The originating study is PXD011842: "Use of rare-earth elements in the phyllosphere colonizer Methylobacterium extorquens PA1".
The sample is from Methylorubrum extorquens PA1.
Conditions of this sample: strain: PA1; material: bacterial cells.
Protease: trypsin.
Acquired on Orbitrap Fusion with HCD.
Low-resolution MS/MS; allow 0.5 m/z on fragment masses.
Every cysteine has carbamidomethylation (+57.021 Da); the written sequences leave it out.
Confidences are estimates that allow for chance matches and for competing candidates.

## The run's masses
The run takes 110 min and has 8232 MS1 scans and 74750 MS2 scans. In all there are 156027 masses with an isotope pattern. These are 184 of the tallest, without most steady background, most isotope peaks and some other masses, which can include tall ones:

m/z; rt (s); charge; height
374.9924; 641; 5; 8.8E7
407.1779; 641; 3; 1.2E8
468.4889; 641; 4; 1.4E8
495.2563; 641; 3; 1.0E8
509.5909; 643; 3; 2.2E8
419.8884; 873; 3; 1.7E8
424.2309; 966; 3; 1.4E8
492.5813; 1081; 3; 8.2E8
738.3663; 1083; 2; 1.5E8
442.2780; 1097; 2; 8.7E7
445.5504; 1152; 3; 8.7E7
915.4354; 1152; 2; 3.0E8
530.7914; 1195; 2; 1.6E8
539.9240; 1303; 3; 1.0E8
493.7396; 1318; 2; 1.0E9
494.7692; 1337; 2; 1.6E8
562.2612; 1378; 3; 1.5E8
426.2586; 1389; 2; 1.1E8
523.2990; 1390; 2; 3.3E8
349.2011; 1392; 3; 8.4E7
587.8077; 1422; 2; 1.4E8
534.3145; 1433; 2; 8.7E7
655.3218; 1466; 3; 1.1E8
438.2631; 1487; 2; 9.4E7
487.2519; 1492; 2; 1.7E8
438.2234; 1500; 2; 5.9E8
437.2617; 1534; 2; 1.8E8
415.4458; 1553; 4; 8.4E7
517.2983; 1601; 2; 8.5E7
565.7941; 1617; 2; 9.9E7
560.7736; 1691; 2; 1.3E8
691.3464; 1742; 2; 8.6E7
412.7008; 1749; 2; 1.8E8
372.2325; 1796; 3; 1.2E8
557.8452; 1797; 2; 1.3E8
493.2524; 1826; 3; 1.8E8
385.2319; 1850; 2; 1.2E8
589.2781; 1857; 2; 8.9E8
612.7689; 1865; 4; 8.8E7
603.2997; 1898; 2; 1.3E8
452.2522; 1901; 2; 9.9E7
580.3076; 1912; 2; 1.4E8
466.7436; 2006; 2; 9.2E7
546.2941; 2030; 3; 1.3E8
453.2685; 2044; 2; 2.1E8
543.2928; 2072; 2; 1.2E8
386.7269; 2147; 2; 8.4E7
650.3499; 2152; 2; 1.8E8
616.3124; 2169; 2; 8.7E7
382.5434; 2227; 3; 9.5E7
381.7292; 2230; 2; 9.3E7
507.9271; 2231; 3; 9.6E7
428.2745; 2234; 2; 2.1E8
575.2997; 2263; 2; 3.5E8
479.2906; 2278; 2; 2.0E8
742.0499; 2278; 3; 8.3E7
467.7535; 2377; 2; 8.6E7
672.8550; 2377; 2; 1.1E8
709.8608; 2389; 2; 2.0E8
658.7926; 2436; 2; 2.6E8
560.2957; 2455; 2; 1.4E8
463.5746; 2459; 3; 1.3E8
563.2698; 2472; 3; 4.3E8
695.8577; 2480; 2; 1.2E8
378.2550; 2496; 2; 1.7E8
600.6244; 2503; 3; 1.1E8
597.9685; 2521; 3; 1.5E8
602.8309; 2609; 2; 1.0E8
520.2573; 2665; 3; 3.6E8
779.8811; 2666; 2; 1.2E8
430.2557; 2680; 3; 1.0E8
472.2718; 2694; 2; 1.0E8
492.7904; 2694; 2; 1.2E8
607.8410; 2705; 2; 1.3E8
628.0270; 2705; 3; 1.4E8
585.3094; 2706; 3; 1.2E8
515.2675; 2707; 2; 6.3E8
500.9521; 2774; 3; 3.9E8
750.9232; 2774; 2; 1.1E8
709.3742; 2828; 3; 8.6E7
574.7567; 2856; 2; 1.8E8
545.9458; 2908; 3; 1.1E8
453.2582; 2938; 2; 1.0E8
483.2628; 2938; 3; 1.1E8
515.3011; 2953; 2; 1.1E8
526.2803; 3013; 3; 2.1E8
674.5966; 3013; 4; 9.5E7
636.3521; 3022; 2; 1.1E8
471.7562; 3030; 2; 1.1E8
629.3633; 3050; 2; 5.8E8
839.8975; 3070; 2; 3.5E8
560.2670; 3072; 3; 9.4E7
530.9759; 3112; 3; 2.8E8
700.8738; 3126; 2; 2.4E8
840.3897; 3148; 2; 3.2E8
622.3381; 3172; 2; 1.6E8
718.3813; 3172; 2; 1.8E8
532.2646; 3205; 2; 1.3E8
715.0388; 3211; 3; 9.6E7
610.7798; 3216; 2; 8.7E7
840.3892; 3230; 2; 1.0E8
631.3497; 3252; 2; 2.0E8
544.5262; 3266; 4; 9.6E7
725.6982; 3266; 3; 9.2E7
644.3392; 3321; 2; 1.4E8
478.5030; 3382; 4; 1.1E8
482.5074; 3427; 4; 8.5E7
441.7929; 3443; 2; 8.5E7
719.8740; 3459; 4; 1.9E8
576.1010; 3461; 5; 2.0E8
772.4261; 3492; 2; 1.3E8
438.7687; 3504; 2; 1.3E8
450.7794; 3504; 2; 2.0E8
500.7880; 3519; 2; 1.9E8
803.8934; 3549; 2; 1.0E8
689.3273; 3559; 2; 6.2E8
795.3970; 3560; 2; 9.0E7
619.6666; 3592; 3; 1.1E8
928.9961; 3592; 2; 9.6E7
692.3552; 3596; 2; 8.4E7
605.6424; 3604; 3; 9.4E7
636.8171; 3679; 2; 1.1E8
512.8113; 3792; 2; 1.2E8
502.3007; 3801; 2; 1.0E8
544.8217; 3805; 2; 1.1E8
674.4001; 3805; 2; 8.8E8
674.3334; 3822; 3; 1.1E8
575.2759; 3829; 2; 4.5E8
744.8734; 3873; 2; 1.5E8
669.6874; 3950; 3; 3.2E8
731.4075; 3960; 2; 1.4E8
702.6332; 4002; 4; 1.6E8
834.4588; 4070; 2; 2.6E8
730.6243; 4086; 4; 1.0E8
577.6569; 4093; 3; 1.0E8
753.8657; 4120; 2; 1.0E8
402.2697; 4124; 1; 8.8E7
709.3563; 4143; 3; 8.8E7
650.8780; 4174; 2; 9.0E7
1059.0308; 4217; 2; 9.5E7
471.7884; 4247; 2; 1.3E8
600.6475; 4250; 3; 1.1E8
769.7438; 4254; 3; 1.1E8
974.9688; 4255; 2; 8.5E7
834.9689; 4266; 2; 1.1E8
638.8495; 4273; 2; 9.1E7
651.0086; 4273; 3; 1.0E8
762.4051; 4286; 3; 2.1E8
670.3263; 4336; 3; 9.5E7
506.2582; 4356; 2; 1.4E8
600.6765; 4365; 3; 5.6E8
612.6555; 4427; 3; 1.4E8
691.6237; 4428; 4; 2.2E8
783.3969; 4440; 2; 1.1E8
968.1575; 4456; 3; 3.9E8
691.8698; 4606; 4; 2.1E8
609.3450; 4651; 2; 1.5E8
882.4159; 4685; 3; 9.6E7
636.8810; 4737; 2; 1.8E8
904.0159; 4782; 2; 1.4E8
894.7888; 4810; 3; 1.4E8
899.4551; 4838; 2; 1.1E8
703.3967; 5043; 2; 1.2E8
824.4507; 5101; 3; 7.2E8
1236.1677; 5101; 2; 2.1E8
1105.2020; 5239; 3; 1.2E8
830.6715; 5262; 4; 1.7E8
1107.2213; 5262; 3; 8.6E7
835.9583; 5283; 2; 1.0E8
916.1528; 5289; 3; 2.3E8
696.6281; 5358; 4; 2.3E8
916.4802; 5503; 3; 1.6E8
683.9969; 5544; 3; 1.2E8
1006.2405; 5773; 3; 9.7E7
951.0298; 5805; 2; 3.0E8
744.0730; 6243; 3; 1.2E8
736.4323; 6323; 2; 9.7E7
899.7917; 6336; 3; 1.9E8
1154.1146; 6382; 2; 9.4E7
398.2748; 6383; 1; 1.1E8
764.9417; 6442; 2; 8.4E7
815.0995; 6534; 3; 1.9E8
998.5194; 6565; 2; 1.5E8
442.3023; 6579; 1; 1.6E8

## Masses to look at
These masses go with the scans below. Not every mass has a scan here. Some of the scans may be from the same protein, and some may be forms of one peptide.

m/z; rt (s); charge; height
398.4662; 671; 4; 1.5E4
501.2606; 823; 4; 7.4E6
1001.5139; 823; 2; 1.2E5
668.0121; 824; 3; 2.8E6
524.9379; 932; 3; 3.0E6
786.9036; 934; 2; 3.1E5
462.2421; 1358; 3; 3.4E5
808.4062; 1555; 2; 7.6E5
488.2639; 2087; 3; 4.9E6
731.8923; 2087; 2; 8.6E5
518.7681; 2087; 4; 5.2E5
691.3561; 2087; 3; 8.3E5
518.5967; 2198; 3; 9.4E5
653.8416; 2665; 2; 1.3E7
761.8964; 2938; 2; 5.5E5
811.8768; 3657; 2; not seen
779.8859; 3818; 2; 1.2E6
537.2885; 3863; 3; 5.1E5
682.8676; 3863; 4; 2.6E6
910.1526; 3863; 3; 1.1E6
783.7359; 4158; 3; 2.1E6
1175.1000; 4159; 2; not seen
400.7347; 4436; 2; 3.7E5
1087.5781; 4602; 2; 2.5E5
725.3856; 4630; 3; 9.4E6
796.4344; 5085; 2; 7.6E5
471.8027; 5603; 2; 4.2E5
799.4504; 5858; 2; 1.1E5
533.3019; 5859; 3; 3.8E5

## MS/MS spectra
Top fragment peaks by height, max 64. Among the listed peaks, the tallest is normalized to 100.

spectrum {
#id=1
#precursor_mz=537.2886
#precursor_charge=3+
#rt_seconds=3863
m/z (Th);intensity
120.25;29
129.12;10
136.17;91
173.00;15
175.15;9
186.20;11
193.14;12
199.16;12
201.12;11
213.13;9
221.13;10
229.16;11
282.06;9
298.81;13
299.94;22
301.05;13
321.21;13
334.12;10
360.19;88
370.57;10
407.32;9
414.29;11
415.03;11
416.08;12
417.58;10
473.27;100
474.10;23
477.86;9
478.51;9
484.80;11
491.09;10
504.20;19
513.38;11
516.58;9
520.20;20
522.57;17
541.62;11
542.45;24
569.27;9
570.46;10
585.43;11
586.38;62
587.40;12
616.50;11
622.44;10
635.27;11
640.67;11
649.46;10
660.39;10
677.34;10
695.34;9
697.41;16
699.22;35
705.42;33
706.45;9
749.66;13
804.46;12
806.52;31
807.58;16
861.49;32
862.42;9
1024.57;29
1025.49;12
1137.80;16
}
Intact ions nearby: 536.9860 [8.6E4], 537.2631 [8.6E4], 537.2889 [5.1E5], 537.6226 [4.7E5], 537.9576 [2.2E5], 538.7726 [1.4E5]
Annotation:
175.15,y1 +R
360.19,y3 +GQ
473.27,y4 +I
586.38,y5 +L
749.66,y6 +Y
806.52,y7 +G
414.29,b3 +YHL
542.45,b4 +Q
705.42,b5 +Y
804.46,b6 +V
861.49,b7 +G
1024.57,b8 +Y
1137.80,b9 +L
569.27,b9^2 or y5-NH3
136.17,imm. Y
474.10,y4 13C
587.40,y5 13C
706.45,b5 13C
807.58,y7 13C
862.42,b7 13C
1025.49,b8 13C
Best candidate: YHLQYVGYLIGQR, 0.99

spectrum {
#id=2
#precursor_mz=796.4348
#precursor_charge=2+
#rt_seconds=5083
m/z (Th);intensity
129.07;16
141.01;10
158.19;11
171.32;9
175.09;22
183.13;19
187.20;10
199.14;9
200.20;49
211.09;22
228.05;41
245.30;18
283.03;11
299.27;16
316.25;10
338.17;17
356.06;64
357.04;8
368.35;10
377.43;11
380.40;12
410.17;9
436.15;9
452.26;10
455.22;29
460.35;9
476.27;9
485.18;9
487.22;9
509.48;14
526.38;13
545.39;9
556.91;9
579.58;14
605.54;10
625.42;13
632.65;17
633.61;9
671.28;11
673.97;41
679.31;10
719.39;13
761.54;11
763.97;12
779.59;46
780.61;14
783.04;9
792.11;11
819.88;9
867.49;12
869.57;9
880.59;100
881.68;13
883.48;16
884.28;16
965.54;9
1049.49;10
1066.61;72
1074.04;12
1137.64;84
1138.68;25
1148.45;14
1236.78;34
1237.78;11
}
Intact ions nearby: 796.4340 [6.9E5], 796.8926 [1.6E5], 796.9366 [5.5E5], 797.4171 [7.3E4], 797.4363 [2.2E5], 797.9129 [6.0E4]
Annotation:
175.09,y1 +R
545.39,y5
632.65,y6 +S
779.59,y7 +F
880.59,y8 +T
1066.61,y9 +W
1137.64,y10 +A
1236.78,y11 +V
228.05,b2 +NL
356.06,b3 +Q
455.22,b4 +V
526.38,b5 +A
1148.45,b10
158.19,y1-NH3
761.54,y7-H2O
673.97,y12-H2O^2
211.09,b2-NH3
338.17,b3-H2O
200.20,a2
357.04,b3 13C
633.61,y6 13C
780.61,y7 13C
881.68,y8 13C
1138.68,y10 13C
1237.78,y11 13C
Best candidate: NLQVAWTFSTGVLR, 0.99

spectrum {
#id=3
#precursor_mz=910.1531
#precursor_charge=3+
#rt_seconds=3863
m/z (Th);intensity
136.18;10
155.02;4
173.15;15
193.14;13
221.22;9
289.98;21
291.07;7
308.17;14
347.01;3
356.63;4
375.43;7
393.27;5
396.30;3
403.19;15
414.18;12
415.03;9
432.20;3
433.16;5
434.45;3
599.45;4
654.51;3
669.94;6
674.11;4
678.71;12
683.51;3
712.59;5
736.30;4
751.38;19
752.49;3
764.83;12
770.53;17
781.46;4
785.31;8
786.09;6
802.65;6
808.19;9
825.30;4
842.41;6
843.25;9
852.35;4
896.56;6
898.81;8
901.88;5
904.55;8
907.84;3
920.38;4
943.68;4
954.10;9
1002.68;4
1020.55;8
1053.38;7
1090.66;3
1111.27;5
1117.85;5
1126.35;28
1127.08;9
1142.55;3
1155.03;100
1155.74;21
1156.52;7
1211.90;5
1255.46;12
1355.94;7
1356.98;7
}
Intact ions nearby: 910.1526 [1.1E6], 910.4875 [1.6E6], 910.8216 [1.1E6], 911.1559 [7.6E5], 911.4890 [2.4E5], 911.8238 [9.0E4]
Annotation:
414.18,y4
599.45,y6 +GK
712.59,y7 +L
1355.94,y13
785.31,y15^2 +VD
898.81,y17^2 +LI
1126.35,y21^2
751.38,y21^3
1155.03,y22^2 +G
770.53,y22^3
808.19,y23^3 +I
221.22,b2 +GY
308.17,b3 +S
396.30,y4-H2O
781.46,y8-H2O
1142.55,b11-NH3
193.14,a2
393.27,a4
403.19,b4-H2O or b8^2
678.71,y13^2 or b13-H2O^2
136.18,imm. Y
1356.98,y13 13C
Best candidate: GYSIGPDDQLIVDPEKTTSLGKPIGK, 0.99

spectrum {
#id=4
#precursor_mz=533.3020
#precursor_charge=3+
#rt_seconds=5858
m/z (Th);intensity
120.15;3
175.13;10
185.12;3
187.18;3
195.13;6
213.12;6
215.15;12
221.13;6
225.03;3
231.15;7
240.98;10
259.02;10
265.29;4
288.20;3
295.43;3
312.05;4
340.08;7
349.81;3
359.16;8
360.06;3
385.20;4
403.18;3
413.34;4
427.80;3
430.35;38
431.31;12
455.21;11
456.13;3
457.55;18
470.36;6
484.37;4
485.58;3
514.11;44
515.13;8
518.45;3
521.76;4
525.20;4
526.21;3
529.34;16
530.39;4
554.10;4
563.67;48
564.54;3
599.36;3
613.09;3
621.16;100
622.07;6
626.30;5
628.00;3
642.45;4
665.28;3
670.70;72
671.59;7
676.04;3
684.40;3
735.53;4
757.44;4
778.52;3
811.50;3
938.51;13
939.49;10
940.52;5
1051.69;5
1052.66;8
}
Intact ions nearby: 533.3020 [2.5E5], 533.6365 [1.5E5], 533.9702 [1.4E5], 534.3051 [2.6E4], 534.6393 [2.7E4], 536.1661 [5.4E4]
Annotation:
175.13,y1 +R
288.20,y2 +L
359.16,y3 +A
430.35,y4 +A
529.34,y5 +V
642.45,y6 +L
757.44,y7 +D
457.55,y8^2 +R
514.11,y9^2 +L
563.67,y10^2 +V
621.16,y11^2 +D
670.70,y12^2 +V
259.02,b2 +EE
240.98,b2-H2O
455.21,b4-H2O
938.51,b8-H2O
231.15,a2
360.06,y3 13C
431.31,y4 13C
456.13,b4-H2O 13C
530.39,y5 13C
939.49,b8-H2O 13C
Best candidate: EEVDVLRDLVAALR, 0.99

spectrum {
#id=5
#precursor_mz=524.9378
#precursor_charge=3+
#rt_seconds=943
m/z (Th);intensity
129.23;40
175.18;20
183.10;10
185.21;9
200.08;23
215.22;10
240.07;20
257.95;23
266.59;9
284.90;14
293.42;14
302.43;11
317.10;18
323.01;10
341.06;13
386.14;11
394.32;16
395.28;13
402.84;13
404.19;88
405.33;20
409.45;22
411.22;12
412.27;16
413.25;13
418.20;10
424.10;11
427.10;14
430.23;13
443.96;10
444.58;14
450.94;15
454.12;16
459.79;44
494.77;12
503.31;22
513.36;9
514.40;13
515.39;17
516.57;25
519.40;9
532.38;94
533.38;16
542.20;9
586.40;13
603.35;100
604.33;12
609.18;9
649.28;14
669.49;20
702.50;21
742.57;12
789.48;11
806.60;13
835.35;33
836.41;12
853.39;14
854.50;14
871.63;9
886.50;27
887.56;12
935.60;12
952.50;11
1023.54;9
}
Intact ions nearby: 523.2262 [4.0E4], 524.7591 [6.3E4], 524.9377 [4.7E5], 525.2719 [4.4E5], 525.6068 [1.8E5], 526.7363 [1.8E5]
Annotation:
175.18,y1 +R
317.10,y3 +AA
404.19,y4 +S
532.38,y5 +Q
603.35,y6 +A
302.43,y6^2
702.50,y7 +V
789.48,y8 +S
886.50,y9 +P
443.96,y9^2
430.23,b4
871.63,b8
240.07,b2-H2O
412.27,b4-H2O
405.33,y4 13C
533.38,y5 13C
604.33,y6 13C
887.56,y9 13C
Best candidate: EQTAKEPSVAQSAAR, 0.99

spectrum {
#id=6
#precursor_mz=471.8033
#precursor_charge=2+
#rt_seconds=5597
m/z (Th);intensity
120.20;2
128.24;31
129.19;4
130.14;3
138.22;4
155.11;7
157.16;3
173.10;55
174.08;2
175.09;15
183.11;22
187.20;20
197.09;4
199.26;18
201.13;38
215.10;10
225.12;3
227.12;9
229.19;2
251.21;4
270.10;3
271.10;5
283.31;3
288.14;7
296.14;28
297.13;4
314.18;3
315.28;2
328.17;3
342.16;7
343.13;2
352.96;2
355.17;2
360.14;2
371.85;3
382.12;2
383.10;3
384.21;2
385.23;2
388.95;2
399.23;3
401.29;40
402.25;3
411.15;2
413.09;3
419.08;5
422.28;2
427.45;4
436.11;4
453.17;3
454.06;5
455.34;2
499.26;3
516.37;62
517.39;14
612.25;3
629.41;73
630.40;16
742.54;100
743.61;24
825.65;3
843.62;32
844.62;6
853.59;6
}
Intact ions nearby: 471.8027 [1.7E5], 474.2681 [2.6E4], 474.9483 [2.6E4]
Annotation:
175.09,y1 +R
288.14,y2 +L
401.29,y3 +L
516.37,y4 +D
629.41,y5 +L
742.54,y6 +L
843.62,y7 +T
422.28,y7^2
201.13,b2 +VT
314.18,b3 +L
427.45,b4 +L
157.16,y1-H2O
499.26,y4-NH3
183.11,b2-H2O
296.14,b3-H2O
173.10,a2
402.25,y3 13C
517.39,y4 13C
630.40,y5 13C
743.61,y6 13C
844.62,y7 13C
Best candidate: VTLLDLLR, 0.99

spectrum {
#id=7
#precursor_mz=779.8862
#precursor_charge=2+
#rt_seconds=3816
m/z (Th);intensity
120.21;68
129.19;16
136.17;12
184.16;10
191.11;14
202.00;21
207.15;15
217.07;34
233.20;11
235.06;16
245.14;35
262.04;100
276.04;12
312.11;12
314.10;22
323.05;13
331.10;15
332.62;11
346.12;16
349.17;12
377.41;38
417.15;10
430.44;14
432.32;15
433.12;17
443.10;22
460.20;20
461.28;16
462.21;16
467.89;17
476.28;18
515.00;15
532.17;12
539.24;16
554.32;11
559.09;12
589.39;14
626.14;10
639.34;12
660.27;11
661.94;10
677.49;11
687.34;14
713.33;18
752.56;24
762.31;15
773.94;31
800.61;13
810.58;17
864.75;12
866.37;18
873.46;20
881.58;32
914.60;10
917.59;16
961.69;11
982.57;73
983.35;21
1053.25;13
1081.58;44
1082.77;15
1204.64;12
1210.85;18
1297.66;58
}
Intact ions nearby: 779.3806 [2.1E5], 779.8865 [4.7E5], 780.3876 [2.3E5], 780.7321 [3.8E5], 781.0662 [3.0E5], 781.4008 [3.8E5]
Annotation:
276.04,y2 +EK
377.41,y3 +T
476.28,y4 +V
589.39,y5 +L
752.56,y6 +Y
881.58,y7 +E
982.57,y8 +T
1081.58,y9 +V
1210.85,y10 +E
1297.66,y11 +S
262.04,b2 +FN
349.17,b3 +S
129.19,y1-H2O
245.14,b2-NH3
331.10,b3-H2O
460.20,b4-H2O
660.27,b6-H2O
136.17,imm. Y
1082.77,y9 13C
Best candidate: FNSEVTEYLVTEK, 0.99

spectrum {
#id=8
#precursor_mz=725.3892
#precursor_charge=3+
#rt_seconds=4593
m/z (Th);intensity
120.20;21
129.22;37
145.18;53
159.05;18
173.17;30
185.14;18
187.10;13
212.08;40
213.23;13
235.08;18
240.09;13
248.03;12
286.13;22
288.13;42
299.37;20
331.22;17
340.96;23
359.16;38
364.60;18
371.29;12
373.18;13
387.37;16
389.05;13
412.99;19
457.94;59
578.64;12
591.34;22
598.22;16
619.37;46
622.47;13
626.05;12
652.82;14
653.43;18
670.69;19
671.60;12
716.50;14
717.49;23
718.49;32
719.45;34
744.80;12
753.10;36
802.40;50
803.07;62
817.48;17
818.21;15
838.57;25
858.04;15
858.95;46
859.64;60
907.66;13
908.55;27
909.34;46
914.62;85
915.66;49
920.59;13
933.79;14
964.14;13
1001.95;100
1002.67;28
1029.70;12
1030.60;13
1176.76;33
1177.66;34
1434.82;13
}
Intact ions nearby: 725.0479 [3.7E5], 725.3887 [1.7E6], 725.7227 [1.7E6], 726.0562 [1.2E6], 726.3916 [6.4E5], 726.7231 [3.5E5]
Annotation:
619.37,y5
718.49,y6 +V
817.48,y7 +V
914.62,y8 +P
457.94,y8^2
1029.70,y9 +D
1176.76,y10 +F
652.82,y11^2 +K
717.49,y12^2 +E
753.10,y13^2 +A
802.40,y14^2 +V
858.95,y15^2 +L
908.55,y16^2 +V
1001.95,y18^2 +GE
173.17,b2 +AT
359.16,b4 +GE
371.29,b8^2
129.22,y1-H2O
212.08,b3-H2O
145.18,a2
331.22,a4
964.14,b18^2 or y17-H2O^2
719.45,p-H2O^3
120.20,imm. F
159.05,imm. W
915.66,y8 13C
Best candidate: ATGEVLVAEKFDPVVNWATK, 0.99

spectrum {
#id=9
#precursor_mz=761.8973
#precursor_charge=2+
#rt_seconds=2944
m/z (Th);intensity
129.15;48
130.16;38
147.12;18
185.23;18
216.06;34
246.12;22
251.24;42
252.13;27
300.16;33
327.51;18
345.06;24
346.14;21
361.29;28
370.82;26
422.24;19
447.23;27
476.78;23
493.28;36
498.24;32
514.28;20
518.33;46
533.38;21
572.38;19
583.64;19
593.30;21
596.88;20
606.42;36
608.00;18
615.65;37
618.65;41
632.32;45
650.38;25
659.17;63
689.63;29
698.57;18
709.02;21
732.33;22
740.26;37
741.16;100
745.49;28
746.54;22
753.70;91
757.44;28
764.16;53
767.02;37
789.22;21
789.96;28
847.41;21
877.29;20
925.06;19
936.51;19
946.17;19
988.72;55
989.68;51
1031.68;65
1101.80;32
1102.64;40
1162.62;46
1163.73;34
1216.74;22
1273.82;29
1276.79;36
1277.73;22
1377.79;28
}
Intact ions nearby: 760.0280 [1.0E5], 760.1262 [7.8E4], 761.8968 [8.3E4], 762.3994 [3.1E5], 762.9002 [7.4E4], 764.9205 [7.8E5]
Annotation:
147.12,y1 +K
246.12,y2 +V
447.23,y4 +SN
518.33,y5 +A
632.32,y6 +N
745.49,y7 +I
988.72,y9 +DQ
1101.80,y10 +L
251.24,b2 +YS
422.24,b3 +K(+43.01)
650.38,b5 +LD
129.15,y1-H2O
Best candidate: YSK(+43.01)LDQINASNVK, 0.45; or (+43.01)-YSKLDQINASNVK, 0.45
These differ only in where the modification sits.

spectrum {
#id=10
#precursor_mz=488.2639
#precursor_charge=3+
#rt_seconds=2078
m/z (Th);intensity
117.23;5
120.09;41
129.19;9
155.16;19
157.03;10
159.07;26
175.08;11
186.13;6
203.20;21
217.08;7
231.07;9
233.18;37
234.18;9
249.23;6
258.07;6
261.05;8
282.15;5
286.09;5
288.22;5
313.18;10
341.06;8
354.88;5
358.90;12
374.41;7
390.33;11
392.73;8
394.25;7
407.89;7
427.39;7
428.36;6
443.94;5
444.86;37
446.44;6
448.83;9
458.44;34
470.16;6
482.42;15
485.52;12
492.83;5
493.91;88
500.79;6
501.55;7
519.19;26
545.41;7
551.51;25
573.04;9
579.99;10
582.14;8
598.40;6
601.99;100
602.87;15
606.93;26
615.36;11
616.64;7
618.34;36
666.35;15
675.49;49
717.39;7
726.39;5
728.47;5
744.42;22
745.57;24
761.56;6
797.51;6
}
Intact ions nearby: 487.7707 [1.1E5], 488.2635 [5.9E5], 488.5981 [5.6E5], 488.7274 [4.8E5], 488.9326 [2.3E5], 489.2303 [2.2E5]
Annotation:
175.08,y1 +R
615.36,y5
407.89,y8^2 +GAA
458.44,y9^2 +T
493.91,y10^2 +A
551.51,y11^2 +D
601.99,y12^2 +T
675.49,y13^2 +F
261.05,b2 +LF
157.03,y1-H2O
313.18,y2-H2O
598.40,y5-NH3
666.35,y13-H2O^2
233.18,a2
482.42,p-H2O^3
120.09,imm. F
Best candidate: LFTDATGAAQGVRR, 0.99

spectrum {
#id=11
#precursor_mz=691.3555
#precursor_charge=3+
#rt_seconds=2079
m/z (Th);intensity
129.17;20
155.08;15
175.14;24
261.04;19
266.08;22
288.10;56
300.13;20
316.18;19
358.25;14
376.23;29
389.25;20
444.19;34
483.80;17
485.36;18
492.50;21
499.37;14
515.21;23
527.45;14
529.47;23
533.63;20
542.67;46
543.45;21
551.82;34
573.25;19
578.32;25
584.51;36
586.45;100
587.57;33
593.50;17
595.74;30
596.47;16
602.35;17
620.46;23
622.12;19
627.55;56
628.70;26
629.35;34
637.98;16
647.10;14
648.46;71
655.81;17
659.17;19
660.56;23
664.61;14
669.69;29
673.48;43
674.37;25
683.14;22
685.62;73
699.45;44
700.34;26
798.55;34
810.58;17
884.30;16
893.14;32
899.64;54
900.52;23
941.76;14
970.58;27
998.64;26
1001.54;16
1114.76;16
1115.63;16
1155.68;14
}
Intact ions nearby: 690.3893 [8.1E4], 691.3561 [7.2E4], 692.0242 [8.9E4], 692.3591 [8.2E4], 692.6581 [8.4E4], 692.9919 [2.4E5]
Annotation:
586.45,y5
699.45,y6 +L
798.55,y7 +V
899.64,y8 +T
970.58,y9 +A
358.25,y10^3 +T
593.50,y11^2 +N
893.14,y17^2
288.10,b3 +N(+0.98)GD
1001.54,b10
551.82,b11^2 +T
637.98,b13^2 +AT
129.17,y1-H2O
527.45,y10-H2O^2
155.08,b2-H2O
578.32,b12-H2O^2
444.19,b9^2 or a5
685.62,p-H2O^3
587.57,y5 13C
700.34,y6 13C
900.52,y8 13C
Best candidate: N(+0.98)GDPSKGETNTATVLPVKDK, 0.85

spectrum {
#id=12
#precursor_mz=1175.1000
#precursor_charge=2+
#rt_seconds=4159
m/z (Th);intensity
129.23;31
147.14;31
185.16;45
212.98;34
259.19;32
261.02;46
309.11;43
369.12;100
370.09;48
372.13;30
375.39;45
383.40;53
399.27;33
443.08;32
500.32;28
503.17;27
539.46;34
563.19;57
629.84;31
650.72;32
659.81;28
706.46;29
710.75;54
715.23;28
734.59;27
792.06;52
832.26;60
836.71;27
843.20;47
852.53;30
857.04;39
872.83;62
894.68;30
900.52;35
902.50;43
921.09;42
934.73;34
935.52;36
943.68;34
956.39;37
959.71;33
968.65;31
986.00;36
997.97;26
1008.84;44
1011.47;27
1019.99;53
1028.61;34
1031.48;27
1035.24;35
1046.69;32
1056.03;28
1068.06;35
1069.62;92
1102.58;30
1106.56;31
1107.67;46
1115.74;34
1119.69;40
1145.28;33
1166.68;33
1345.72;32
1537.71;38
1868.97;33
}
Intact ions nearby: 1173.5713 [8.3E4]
Annotation:
147.14,y1 +K
375.39,y3 +DL
1106.56,y9
1537.71,y13
934.73,y17^2
212.98,b2 +VI
369.12,b4 +VG
959.71,b10
1115.74,b12 +GV
129.23,y1-H2O
185.16,a2
Best candidate: VIVGISGGEFGVQCHVTAYDLK, 0.90

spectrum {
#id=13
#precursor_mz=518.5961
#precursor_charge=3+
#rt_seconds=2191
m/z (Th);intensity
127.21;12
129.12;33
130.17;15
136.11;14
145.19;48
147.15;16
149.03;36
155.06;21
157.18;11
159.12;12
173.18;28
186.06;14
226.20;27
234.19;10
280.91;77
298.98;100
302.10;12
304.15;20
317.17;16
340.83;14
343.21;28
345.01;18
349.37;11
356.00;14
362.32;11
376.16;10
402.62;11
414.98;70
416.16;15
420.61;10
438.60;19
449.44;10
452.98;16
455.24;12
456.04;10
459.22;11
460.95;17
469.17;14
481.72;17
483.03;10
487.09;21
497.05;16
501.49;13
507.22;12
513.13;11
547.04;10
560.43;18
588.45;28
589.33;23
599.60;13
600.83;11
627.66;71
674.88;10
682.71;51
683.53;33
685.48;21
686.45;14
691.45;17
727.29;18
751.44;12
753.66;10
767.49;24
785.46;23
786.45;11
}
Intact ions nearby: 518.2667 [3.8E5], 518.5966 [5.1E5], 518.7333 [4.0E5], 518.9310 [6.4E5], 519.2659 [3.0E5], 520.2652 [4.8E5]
Annotation:
147.15,y1 +K
234.19,y2 +S
560.43,y4 +YY
280.91,y4^2
785.46,y6 +PQ
627.66,y10^2
691.45,y11^2 +Q
173.18,b2 +TA
455.24,b5 +QGP
129.12,y1-H2O
145.19,a2
136.11,imm. Y
159.12,imm. W
786.45,y6 13C
Best candidate: TAQGPKWPQYYSK, 0.99

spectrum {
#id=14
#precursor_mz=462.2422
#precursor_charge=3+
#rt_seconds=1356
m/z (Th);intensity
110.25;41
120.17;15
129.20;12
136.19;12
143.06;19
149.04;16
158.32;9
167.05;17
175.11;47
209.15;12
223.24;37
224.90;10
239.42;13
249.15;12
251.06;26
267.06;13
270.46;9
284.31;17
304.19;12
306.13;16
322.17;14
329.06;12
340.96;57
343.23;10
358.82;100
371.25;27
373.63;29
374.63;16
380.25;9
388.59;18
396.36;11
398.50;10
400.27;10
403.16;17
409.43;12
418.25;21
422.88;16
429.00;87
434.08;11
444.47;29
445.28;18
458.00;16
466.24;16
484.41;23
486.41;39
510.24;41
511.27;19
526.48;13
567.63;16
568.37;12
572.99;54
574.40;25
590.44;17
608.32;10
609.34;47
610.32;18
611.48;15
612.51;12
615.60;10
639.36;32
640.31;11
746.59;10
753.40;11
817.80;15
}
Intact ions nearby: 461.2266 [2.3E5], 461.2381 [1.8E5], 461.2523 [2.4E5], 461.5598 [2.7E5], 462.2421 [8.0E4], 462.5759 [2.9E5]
Annotation:
175.11,y1 +R
510.24,y4 +TYA
609.34,y5 +V
373.63,y6^2 +H
409.43,y7^2 +A
458.00,y8^2 +P
486.41,y9^2 +G
251.06,b2 +HL
639.36,b6
223.24,a2
110.25,imm. H
136.19,imm. Y
610.32,y5 13C
640.31,b6 13C
Best candidate: HLYGPAHVTYAR, 0.99

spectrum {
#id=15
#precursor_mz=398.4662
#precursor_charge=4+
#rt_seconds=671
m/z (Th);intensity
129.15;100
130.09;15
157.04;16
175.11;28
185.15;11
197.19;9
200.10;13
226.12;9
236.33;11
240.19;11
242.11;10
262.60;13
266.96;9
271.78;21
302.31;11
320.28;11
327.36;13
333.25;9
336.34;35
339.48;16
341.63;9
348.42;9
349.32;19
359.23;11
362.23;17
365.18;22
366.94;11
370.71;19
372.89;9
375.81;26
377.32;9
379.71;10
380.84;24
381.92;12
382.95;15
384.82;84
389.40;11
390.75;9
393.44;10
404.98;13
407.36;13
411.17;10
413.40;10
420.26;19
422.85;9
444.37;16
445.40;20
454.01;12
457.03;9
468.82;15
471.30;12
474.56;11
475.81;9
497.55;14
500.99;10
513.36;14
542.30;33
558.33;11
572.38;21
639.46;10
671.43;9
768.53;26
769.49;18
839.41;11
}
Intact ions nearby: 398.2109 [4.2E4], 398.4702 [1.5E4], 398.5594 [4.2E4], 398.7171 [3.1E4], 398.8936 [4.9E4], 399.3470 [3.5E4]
Annotation: none made
Best candidate: no confident match

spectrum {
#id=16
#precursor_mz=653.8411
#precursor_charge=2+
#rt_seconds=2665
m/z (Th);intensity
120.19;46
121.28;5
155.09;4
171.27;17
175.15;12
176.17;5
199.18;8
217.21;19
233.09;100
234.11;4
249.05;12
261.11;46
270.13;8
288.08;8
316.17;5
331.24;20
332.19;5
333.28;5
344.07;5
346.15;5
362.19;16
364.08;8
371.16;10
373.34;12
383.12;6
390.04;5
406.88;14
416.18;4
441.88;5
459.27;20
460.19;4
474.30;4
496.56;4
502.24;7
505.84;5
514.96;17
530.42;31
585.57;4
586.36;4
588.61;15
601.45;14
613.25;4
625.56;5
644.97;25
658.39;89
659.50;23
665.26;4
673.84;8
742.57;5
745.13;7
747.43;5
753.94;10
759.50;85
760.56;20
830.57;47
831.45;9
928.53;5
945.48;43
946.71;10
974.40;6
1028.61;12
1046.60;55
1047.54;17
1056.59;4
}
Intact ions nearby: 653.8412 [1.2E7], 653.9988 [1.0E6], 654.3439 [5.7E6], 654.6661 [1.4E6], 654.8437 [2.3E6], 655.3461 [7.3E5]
Annotation:
175.15,y1 +R
331.24,y3 +GV
530.42,y5 +AQ
601.45,y6 +A
658.39,y7 +G
759.50,y8 +T
830.57,y9 +A
945.48,y10 +D
1046.60,y11 +T
261.11,b2 +LF
362.19,b3 +T
406.88,y9-H2O^2
928.53,y10-NH3
1028.61,y11-H2O
514.96,y11-H2O^2
233.09,a2
459.27,y4 or b4-H2O
644.97,p-H2O^2
120.19,imm. F
659.50,y7 13C
760.56,y8 13C
831.45,y9 13C
1047.54,y11 13C
Best candidate: LFTDATGAAQGVR, 0.99

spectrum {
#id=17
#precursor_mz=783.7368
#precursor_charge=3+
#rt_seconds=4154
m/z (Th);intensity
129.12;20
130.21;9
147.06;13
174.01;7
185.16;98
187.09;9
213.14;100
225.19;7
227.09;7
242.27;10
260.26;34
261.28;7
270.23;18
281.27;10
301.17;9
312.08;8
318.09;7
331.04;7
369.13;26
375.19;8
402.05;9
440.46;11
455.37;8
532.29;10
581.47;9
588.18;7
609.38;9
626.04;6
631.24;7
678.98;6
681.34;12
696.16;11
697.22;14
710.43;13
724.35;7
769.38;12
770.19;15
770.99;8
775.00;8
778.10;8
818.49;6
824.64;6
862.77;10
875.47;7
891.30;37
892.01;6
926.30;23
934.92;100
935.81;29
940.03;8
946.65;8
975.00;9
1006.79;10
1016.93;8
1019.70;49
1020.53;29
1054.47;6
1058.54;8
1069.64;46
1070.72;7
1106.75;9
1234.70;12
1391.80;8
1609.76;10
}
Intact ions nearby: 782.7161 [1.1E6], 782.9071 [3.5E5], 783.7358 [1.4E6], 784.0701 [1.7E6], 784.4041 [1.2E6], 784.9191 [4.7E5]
Same neutral mass as scan 12, at another charge and at about the same time. The peaks in common include scan 12's b2, b4, y1, y3, y9 and y17^2.
Annotation:
147.06,y1 +K
260.26,y2 +L
375.19,y3 +D
609.38,y5 +AY
710.43,y6 +T
946.65,y8 +HV
1106.75,y9 +C
1234.70,y10 +Q
696.16,y12^2 +GV
769.38,y13^2 +F
862.77,y15^2 +GE
891.30,y16^2 +G
934.92,y17^2 +S
1019.70,y19^2 +GI
213.14,b2 +VI
312.08,b3 +V
369.13,b4 +G
129.12,y1-H2O
242.27,y2-H2O
185.16,a2
778.10,p-H2O^3
Best candidate: VIVGISGGEFGVQCHVTAYDLK, 0.99

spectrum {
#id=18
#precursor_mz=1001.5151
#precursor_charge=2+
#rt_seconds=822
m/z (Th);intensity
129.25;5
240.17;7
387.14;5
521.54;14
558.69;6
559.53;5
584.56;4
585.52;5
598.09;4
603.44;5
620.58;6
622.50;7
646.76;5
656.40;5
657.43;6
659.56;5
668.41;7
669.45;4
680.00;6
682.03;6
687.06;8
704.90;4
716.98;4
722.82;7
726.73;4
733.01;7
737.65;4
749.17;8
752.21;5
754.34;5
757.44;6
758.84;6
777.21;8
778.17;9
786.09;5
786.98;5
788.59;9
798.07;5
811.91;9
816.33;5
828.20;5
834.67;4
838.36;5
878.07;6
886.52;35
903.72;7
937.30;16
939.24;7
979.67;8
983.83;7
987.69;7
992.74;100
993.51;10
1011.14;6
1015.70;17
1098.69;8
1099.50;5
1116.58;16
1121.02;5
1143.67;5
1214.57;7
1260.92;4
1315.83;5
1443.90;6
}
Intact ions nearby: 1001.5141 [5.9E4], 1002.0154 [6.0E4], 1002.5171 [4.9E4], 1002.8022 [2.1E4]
Annotation:
603.44,y6
886.52,y9 +PSV
1015.70,y10 +E
1143.67,y11 +K
1214.57,y12 +A
1315.83,y13 +T
1443.90,y14 +Q
786.98,y15^2 +E
937.30,y18^2 +TAK
687.06,b6
788.59,b7 +T
987.69,b9 +AK
1116.58,b10 +E
778.17,y15-H2O^2
1098.69,b10-H2O
992.74,p-H2O^2
Best candidate: ETAKEQTAKEPSVAQSAAR, 0.99

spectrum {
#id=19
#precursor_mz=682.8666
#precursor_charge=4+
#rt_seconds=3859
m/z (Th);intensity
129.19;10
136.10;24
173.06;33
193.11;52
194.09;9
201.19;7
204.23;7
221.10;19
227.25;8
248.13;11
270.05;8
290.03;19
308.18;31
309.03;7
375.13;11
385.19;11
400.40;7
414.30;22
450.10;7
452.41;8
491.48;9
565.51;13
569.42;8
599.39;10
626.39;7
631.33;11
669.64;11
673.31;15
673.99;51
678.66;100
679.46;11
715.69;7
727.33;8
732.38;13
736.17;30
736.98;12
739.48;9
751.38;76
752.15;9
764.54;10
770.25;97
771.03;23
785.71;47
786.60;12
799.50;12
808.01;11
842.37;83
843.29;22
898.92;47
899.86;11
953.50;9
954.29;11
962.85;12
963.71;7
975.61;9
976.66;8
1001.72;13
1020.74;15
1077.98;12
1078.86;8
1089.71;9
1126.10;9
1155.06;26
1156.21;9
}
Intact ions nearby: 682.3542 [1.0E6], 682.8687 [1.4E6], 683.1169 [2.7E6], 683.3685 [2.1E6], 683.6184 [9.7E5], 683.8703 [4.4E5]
The same neutral mass as scan 3, in a different charge state and at about the same time. Shared peaks include that scan's y6, y15^2, y17^2, y21^2, y21^3, y22^2, y22^3 and y23^3.
Annotation:
204.23,y2 +GK
414.30,y4 +PI
599.39,y6 +GK
799.50,y8 +SL
400.40,y8^2
1001.72,y10 +TT
565.51,y11^2 +K
785.71,y15^2
842.37,y16^2 +I
898.92,y17^2 +L
962.85,y18^2 +Q
1077.98,y20^2 +DD
1126.10,y21^2 +P
751.38,y21^3
1155.06,y22^2 +G
770.25,y22^3
808.01,y23^3 +I
221.10,b2 +GY
308.18,b3 +S
129.19,y1-H2O
193.11,a2
736.17,y14^2 or b14^2
136.10,imm. Y
Best candidate: GYSIGPDDQLIVDPEKTTSLGKPIGK, 0.99

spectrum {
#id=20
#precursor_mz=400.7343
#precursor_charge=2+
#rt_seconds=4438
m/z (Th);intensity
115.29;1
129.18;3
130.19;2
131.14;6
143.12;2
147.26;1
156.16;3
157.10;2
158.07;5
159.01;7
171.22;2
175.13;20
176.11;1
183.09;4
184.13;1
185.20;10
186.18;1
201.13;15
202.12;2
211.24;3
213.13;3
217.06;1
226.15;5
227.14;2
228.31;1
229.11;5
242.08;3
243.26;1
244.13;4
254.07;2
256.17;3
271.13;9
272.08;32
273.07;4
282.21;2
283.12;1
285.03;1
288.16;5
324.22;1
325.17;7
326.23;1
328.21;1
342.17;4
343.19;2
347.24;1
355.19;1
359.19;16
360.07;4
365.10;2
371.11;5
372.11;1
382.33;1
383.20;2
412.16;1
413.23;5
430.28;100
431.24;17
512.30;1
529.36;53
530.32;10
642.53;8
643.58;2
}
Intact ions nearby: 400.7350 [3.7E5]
Relative to scan 4, the neutral mass is about 797.43 Da lighter. Recurring here: that scan's y1, y2, y3, y4, y5 and y6.
Annotation:
175.13,y1 +R
288.16,y2 +L
359.19,y3 +A
430.28,y4 +A
529.36,y5 +V
642.53,y6 +L
159.01,b1 +(+43.01)-D
272.08,b2 +L
371.11,b3 +V
158.07,y1-NH3
271.13,y2-NH3
342.17,y3-NH3
413.23,y4-NH3
131.14,a1
244.13,a2
360.07,y3 13C
372.11,b3 13C
431.24,y4 13C
530.32,y5 13C
643.58,y6 13C
Best candidate: (+43.01)-DLVAALR, 0.85

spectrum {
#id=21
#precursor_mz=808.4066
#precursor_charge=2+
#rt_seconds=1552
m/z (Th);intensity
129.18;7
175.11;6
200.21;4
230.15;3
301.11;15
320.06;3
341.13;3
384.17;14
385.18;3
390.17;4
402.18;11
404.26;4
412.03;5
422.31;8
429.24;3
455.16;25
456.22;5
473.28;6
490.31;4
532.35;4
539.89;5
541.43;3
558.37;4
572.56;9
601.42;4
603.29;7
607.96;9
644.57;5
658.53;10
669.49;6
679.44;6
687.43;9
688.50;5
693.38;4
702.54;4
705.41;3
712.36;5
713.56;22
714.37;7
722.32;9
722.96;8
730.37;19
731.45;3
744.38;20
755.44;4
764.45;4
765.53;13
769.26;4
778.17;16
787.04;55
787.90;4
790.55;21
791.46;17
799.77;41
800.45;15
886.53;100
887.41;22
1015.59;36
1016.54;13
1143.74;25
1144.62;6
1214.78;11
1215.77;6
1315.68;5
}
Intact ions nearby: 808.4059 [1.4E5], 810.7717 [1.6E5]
Relative to scan 5, the neutral mass is about 43.01 Da heavier. Shared peaks include that scan's y1, y4, y5, y6 and y9. Moved by the same mass: scan 5's b4 to 473.28.
Annotation:
175.11,y1 +R
404.26,y4 +SAA
532.35,y5 +Q
603.29,y6 +A
886.53,y9 +PSV
1015.59,y10 +E
1143.74,y11 +K
572.56,y11^2
1214.78,y12 +A
607.96,y12^2
1315.68,y13 +T
658.53,y13^2
722.32,y14^2 +Q
301.11,b2 +(+43.01)-EQ
402.18,b3 +T
473.28,b4 +A
601.42,b5 +K
730.37,b6 +E
713.56,y14-H2O^2
384.17,b3-H2O
455.16,b4-H2O
712.36,b6-H2O
799.77,p-H2O^2
731.45,b6 13C
887.41,y9 13C
1016.54,y10 13C
1144.62,y11 13C
1215.77,y12 13C
Best candidate: (+43.01)-EQTAKEPSVAQSAAR, 0.85

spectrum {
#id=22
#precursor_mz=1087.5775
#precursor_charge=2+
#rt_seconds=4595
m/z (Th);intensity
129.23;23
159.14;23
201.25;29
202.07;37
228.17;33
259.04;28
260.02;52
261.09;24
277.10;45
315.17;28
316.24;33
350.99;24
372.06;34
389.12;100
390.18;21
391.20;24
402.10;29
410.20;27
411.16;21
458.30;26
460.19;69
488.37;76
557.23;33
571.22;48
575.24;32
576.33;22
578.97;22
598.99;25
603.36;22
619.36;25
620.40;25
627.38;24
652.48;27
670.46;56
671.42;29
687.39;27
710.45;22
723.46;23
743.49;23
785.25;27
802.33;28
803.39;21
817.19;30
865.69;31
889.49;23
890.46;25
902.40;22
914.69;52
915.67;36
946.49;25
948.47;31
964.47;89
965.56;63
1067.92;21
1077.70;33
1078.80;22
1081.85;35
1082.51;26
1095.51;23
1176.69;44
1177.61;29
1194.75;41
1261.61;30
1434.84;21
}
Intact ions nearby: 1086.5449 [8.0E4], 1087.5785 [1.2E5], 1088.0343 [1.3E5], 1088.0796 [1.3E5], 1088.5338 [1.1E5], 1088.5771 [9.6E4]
The same neutral mass as scan 8, in a different charge state and at about the same time. Shared peaks include that scan's y5, y8 and y10.
Annotation:
619.36,y5
914.69,y8 +PVV
1176.69,y10 +FD
458.30,b5
571.22,b6 +L
670.46,b7 +V
129.23,y1-H2O
652.48,b7-H2O
723.46,b8-H2O
202.07,a3
159.14,imm. W
671.42,b7 13C
915.67,y8 13C
1177.61,y10 13C
Best candidate: ATGEVLVAEKFDPVVNWATK, 0.90

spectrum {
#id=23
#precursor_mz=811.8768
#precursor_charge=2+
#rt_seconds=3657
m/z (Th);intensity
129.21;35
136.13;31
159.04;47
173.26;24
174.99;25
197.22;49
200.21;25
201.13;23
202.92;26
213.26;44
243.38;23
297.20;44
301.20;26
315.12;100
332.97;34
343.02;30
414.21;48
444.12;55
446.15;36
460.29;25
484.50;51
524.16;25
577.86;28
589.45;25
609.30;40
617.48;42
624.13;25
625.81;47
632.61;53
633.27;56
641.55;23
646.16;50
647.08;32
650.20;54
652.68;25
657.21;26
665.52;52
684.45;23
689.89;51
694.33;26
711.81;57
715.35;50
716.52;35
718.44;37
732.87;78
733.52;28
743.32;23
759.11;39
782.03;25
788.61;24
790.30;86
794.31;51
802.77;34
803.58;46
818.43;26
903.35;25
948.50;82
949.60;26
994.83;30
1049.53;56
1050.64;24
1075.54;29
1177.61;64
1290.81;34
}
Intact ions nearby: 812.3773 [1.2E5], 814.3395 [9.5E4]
Annotation:
633.27,y5
948.50,y7 +WE
1049.53,y8 +T
1177.61,y9 +K
589.45,y9^2
1290.81,y10 +L
732.87,y12^2 +SS
446.15,b4
129.21,y1-H2O
315.12,b3-H2O or y2-H2O
646.16,y10^2 or b11^2
802.77,p-H2O^2
949.60,y7 13C
1050.64,y8 13C
Best candidate: (+43.01)-DSSLKTWEGDQWK, 0.85

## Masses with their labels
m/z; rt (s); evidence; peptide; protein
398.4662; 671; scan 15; unknown; -
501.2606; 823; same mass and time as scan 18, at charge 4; ETAKEQTAKEPSVAQSAAR; Uncharacterized protein (A0A1S1P399)
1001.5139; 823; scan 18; ETAKEQTAKEPSVAQSAAR; Uncharacterized protein (A0A1S1P399)
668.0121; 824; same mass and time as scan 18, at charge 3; ETAKEQTAKEPSVAQSAAR; Uncharacterized protein (A0A1S1P399)
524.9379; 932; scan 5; EQTAKEPSVAQSAAR; Uncharacterized protein (A0A1S1P399)
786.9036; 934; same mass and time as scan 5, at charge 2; EQTAKEPSVAQSAAR; Uncharacterized protein (A0A1S1P399)
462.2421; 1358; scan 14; HLYGPAHVTYAR; cysS
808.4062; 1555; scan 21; (+43.01)-EQTAKEPSVAQSAAR; Uncharacterized protein (A0A1S1P399)
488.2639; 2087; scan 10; LFTDATGAAQGVRR; Accessory factor UbiK family protein (A0A1S1P0E7)
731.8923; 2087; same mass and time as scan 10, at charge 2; LFTDATGAAQGVRR; Accessory factor UbiK family protein (A0A1S1P0E7)
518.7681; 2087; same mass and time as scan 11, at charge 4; N(+0.98)GDPSKGETNTATVLPVKDK; Putative PQQ-linked dehydrogenase (A0A2N9ATZ4)
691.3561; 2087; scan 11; N(+0.98)GDPSKGETNTATVLPVKDK; Putative PQQ-linked dehydrogenase (A0A2N9ATZ4)
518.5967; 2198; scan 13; TAQGPKWPQYYSK; Uncharacterized protein (A0A1S1P399)
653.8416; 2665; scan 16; LFTDATGAAQGVR; Accessory factor UbiK family protein (A0A1S1P0E7)
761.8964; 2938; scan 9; YSK(+43.01)LDQINASNVK (site uncertain); Putative PQQ-linked dehydrogenase (A0A2N9ATZ4)
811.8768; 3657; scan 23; (+43.01)-DSSLKTWEGDQWK; Putative PQQ-linked dehydrogenase (A0A2N9ATZ4)
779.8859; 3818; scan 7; FNSEVTEYLVTEK; Glutathione S-transferase family protein (A0AAX3WQE4)
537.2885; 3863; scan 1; YHLQYVGYLIGQR; Glutathione S-transferase family protein (A0AAX3WQE4)
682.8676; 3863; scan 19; GYSIGPDDQLIVDPEKTTSLGKPIGK; Putative PQQ-linked dehydrogenase (A0A2N9ATZ4)
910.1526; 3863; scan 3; GYSIGPDDQLIVDPEKTTSLGKPIGK; Putative PQQ-linked dehydrogenase (A0A2N9ATZ4)
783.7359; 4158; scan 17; VIVGISGGEFGVQCHVTAYDLK; Putative PQQ-linked dehydrogenase (A0A2N9ATZ4)
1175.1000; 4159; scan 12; VIVGISGGEFGVQCHVTAYDLK; Putative PQQ-linked dehydrogenase (A0A2N9ATZ4)
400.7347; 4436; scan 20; (+43.01)-DLVAALR; Accessory factor UbiK family protein (A0A1S1P0E7)
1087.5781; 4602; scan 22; ATGEVLVAEKFDPVVNWATK; Putative PQQ-linked dehydrogenase (A0A2N9ATZ4)
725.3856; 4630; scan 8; ATGEVLVAEKFDPVVNWATK; Putative PQQ-linked dehydrogenase (A0A2N9ATZ4)
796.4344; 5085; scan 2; NLQVAWTFSTGVLR; Putative PQQ-linked dehydrogenase (A0A2N9ATZ4)
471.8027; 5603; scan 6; VTLLDLLR; (2Fe-2S)-binding protein (A0AAX3W966)
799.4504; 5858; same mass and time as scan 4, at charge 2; EEVDVLRDLVAALR; Accessory factor UbiK family protein (A0A1S1P0E7)
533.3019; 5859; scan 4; EEVDVLRDLVAALR; Accessory factor UbiK family protein (A0A1S1P0E7)

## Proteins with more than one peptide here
- Scans 1 and 7: 2 peptides of Glutathione S-transferase family protein (KEC54_13395, A0AAX3WQE4, Methylorubrum extorquens). These scans cover residues 106-118 and 147-159 of its 230 residues.
- Scans 2, 3, 8, 9, 11, 12, 17, 19, 22 and 23: 7 peptides of Putative PQQ-linked dehydrogenase (TK0001_4166, A0A2N9ATZ4, Methylorubrum extorquens). These scans cover residues 52-78, 169-210, 218-256 and 360-379 of its 606 residues.
- Scans 4, 10, 16 and 20: 4 peptides of Accessory factor UbiK family protein (BK022_25400, A0A1S1P0E7, Methylorubrum extorquens). These scans cover residues 14-27 and 50-63 of its 93 residues.
- Scans 5, 13, 18 and 21: 3 peptides of Uncharacterized protein (BK022_21845, A0A1S1P399, Methylorubrum extorquens). These scans cover residues 34-52 and 71-83 of its 93 residues.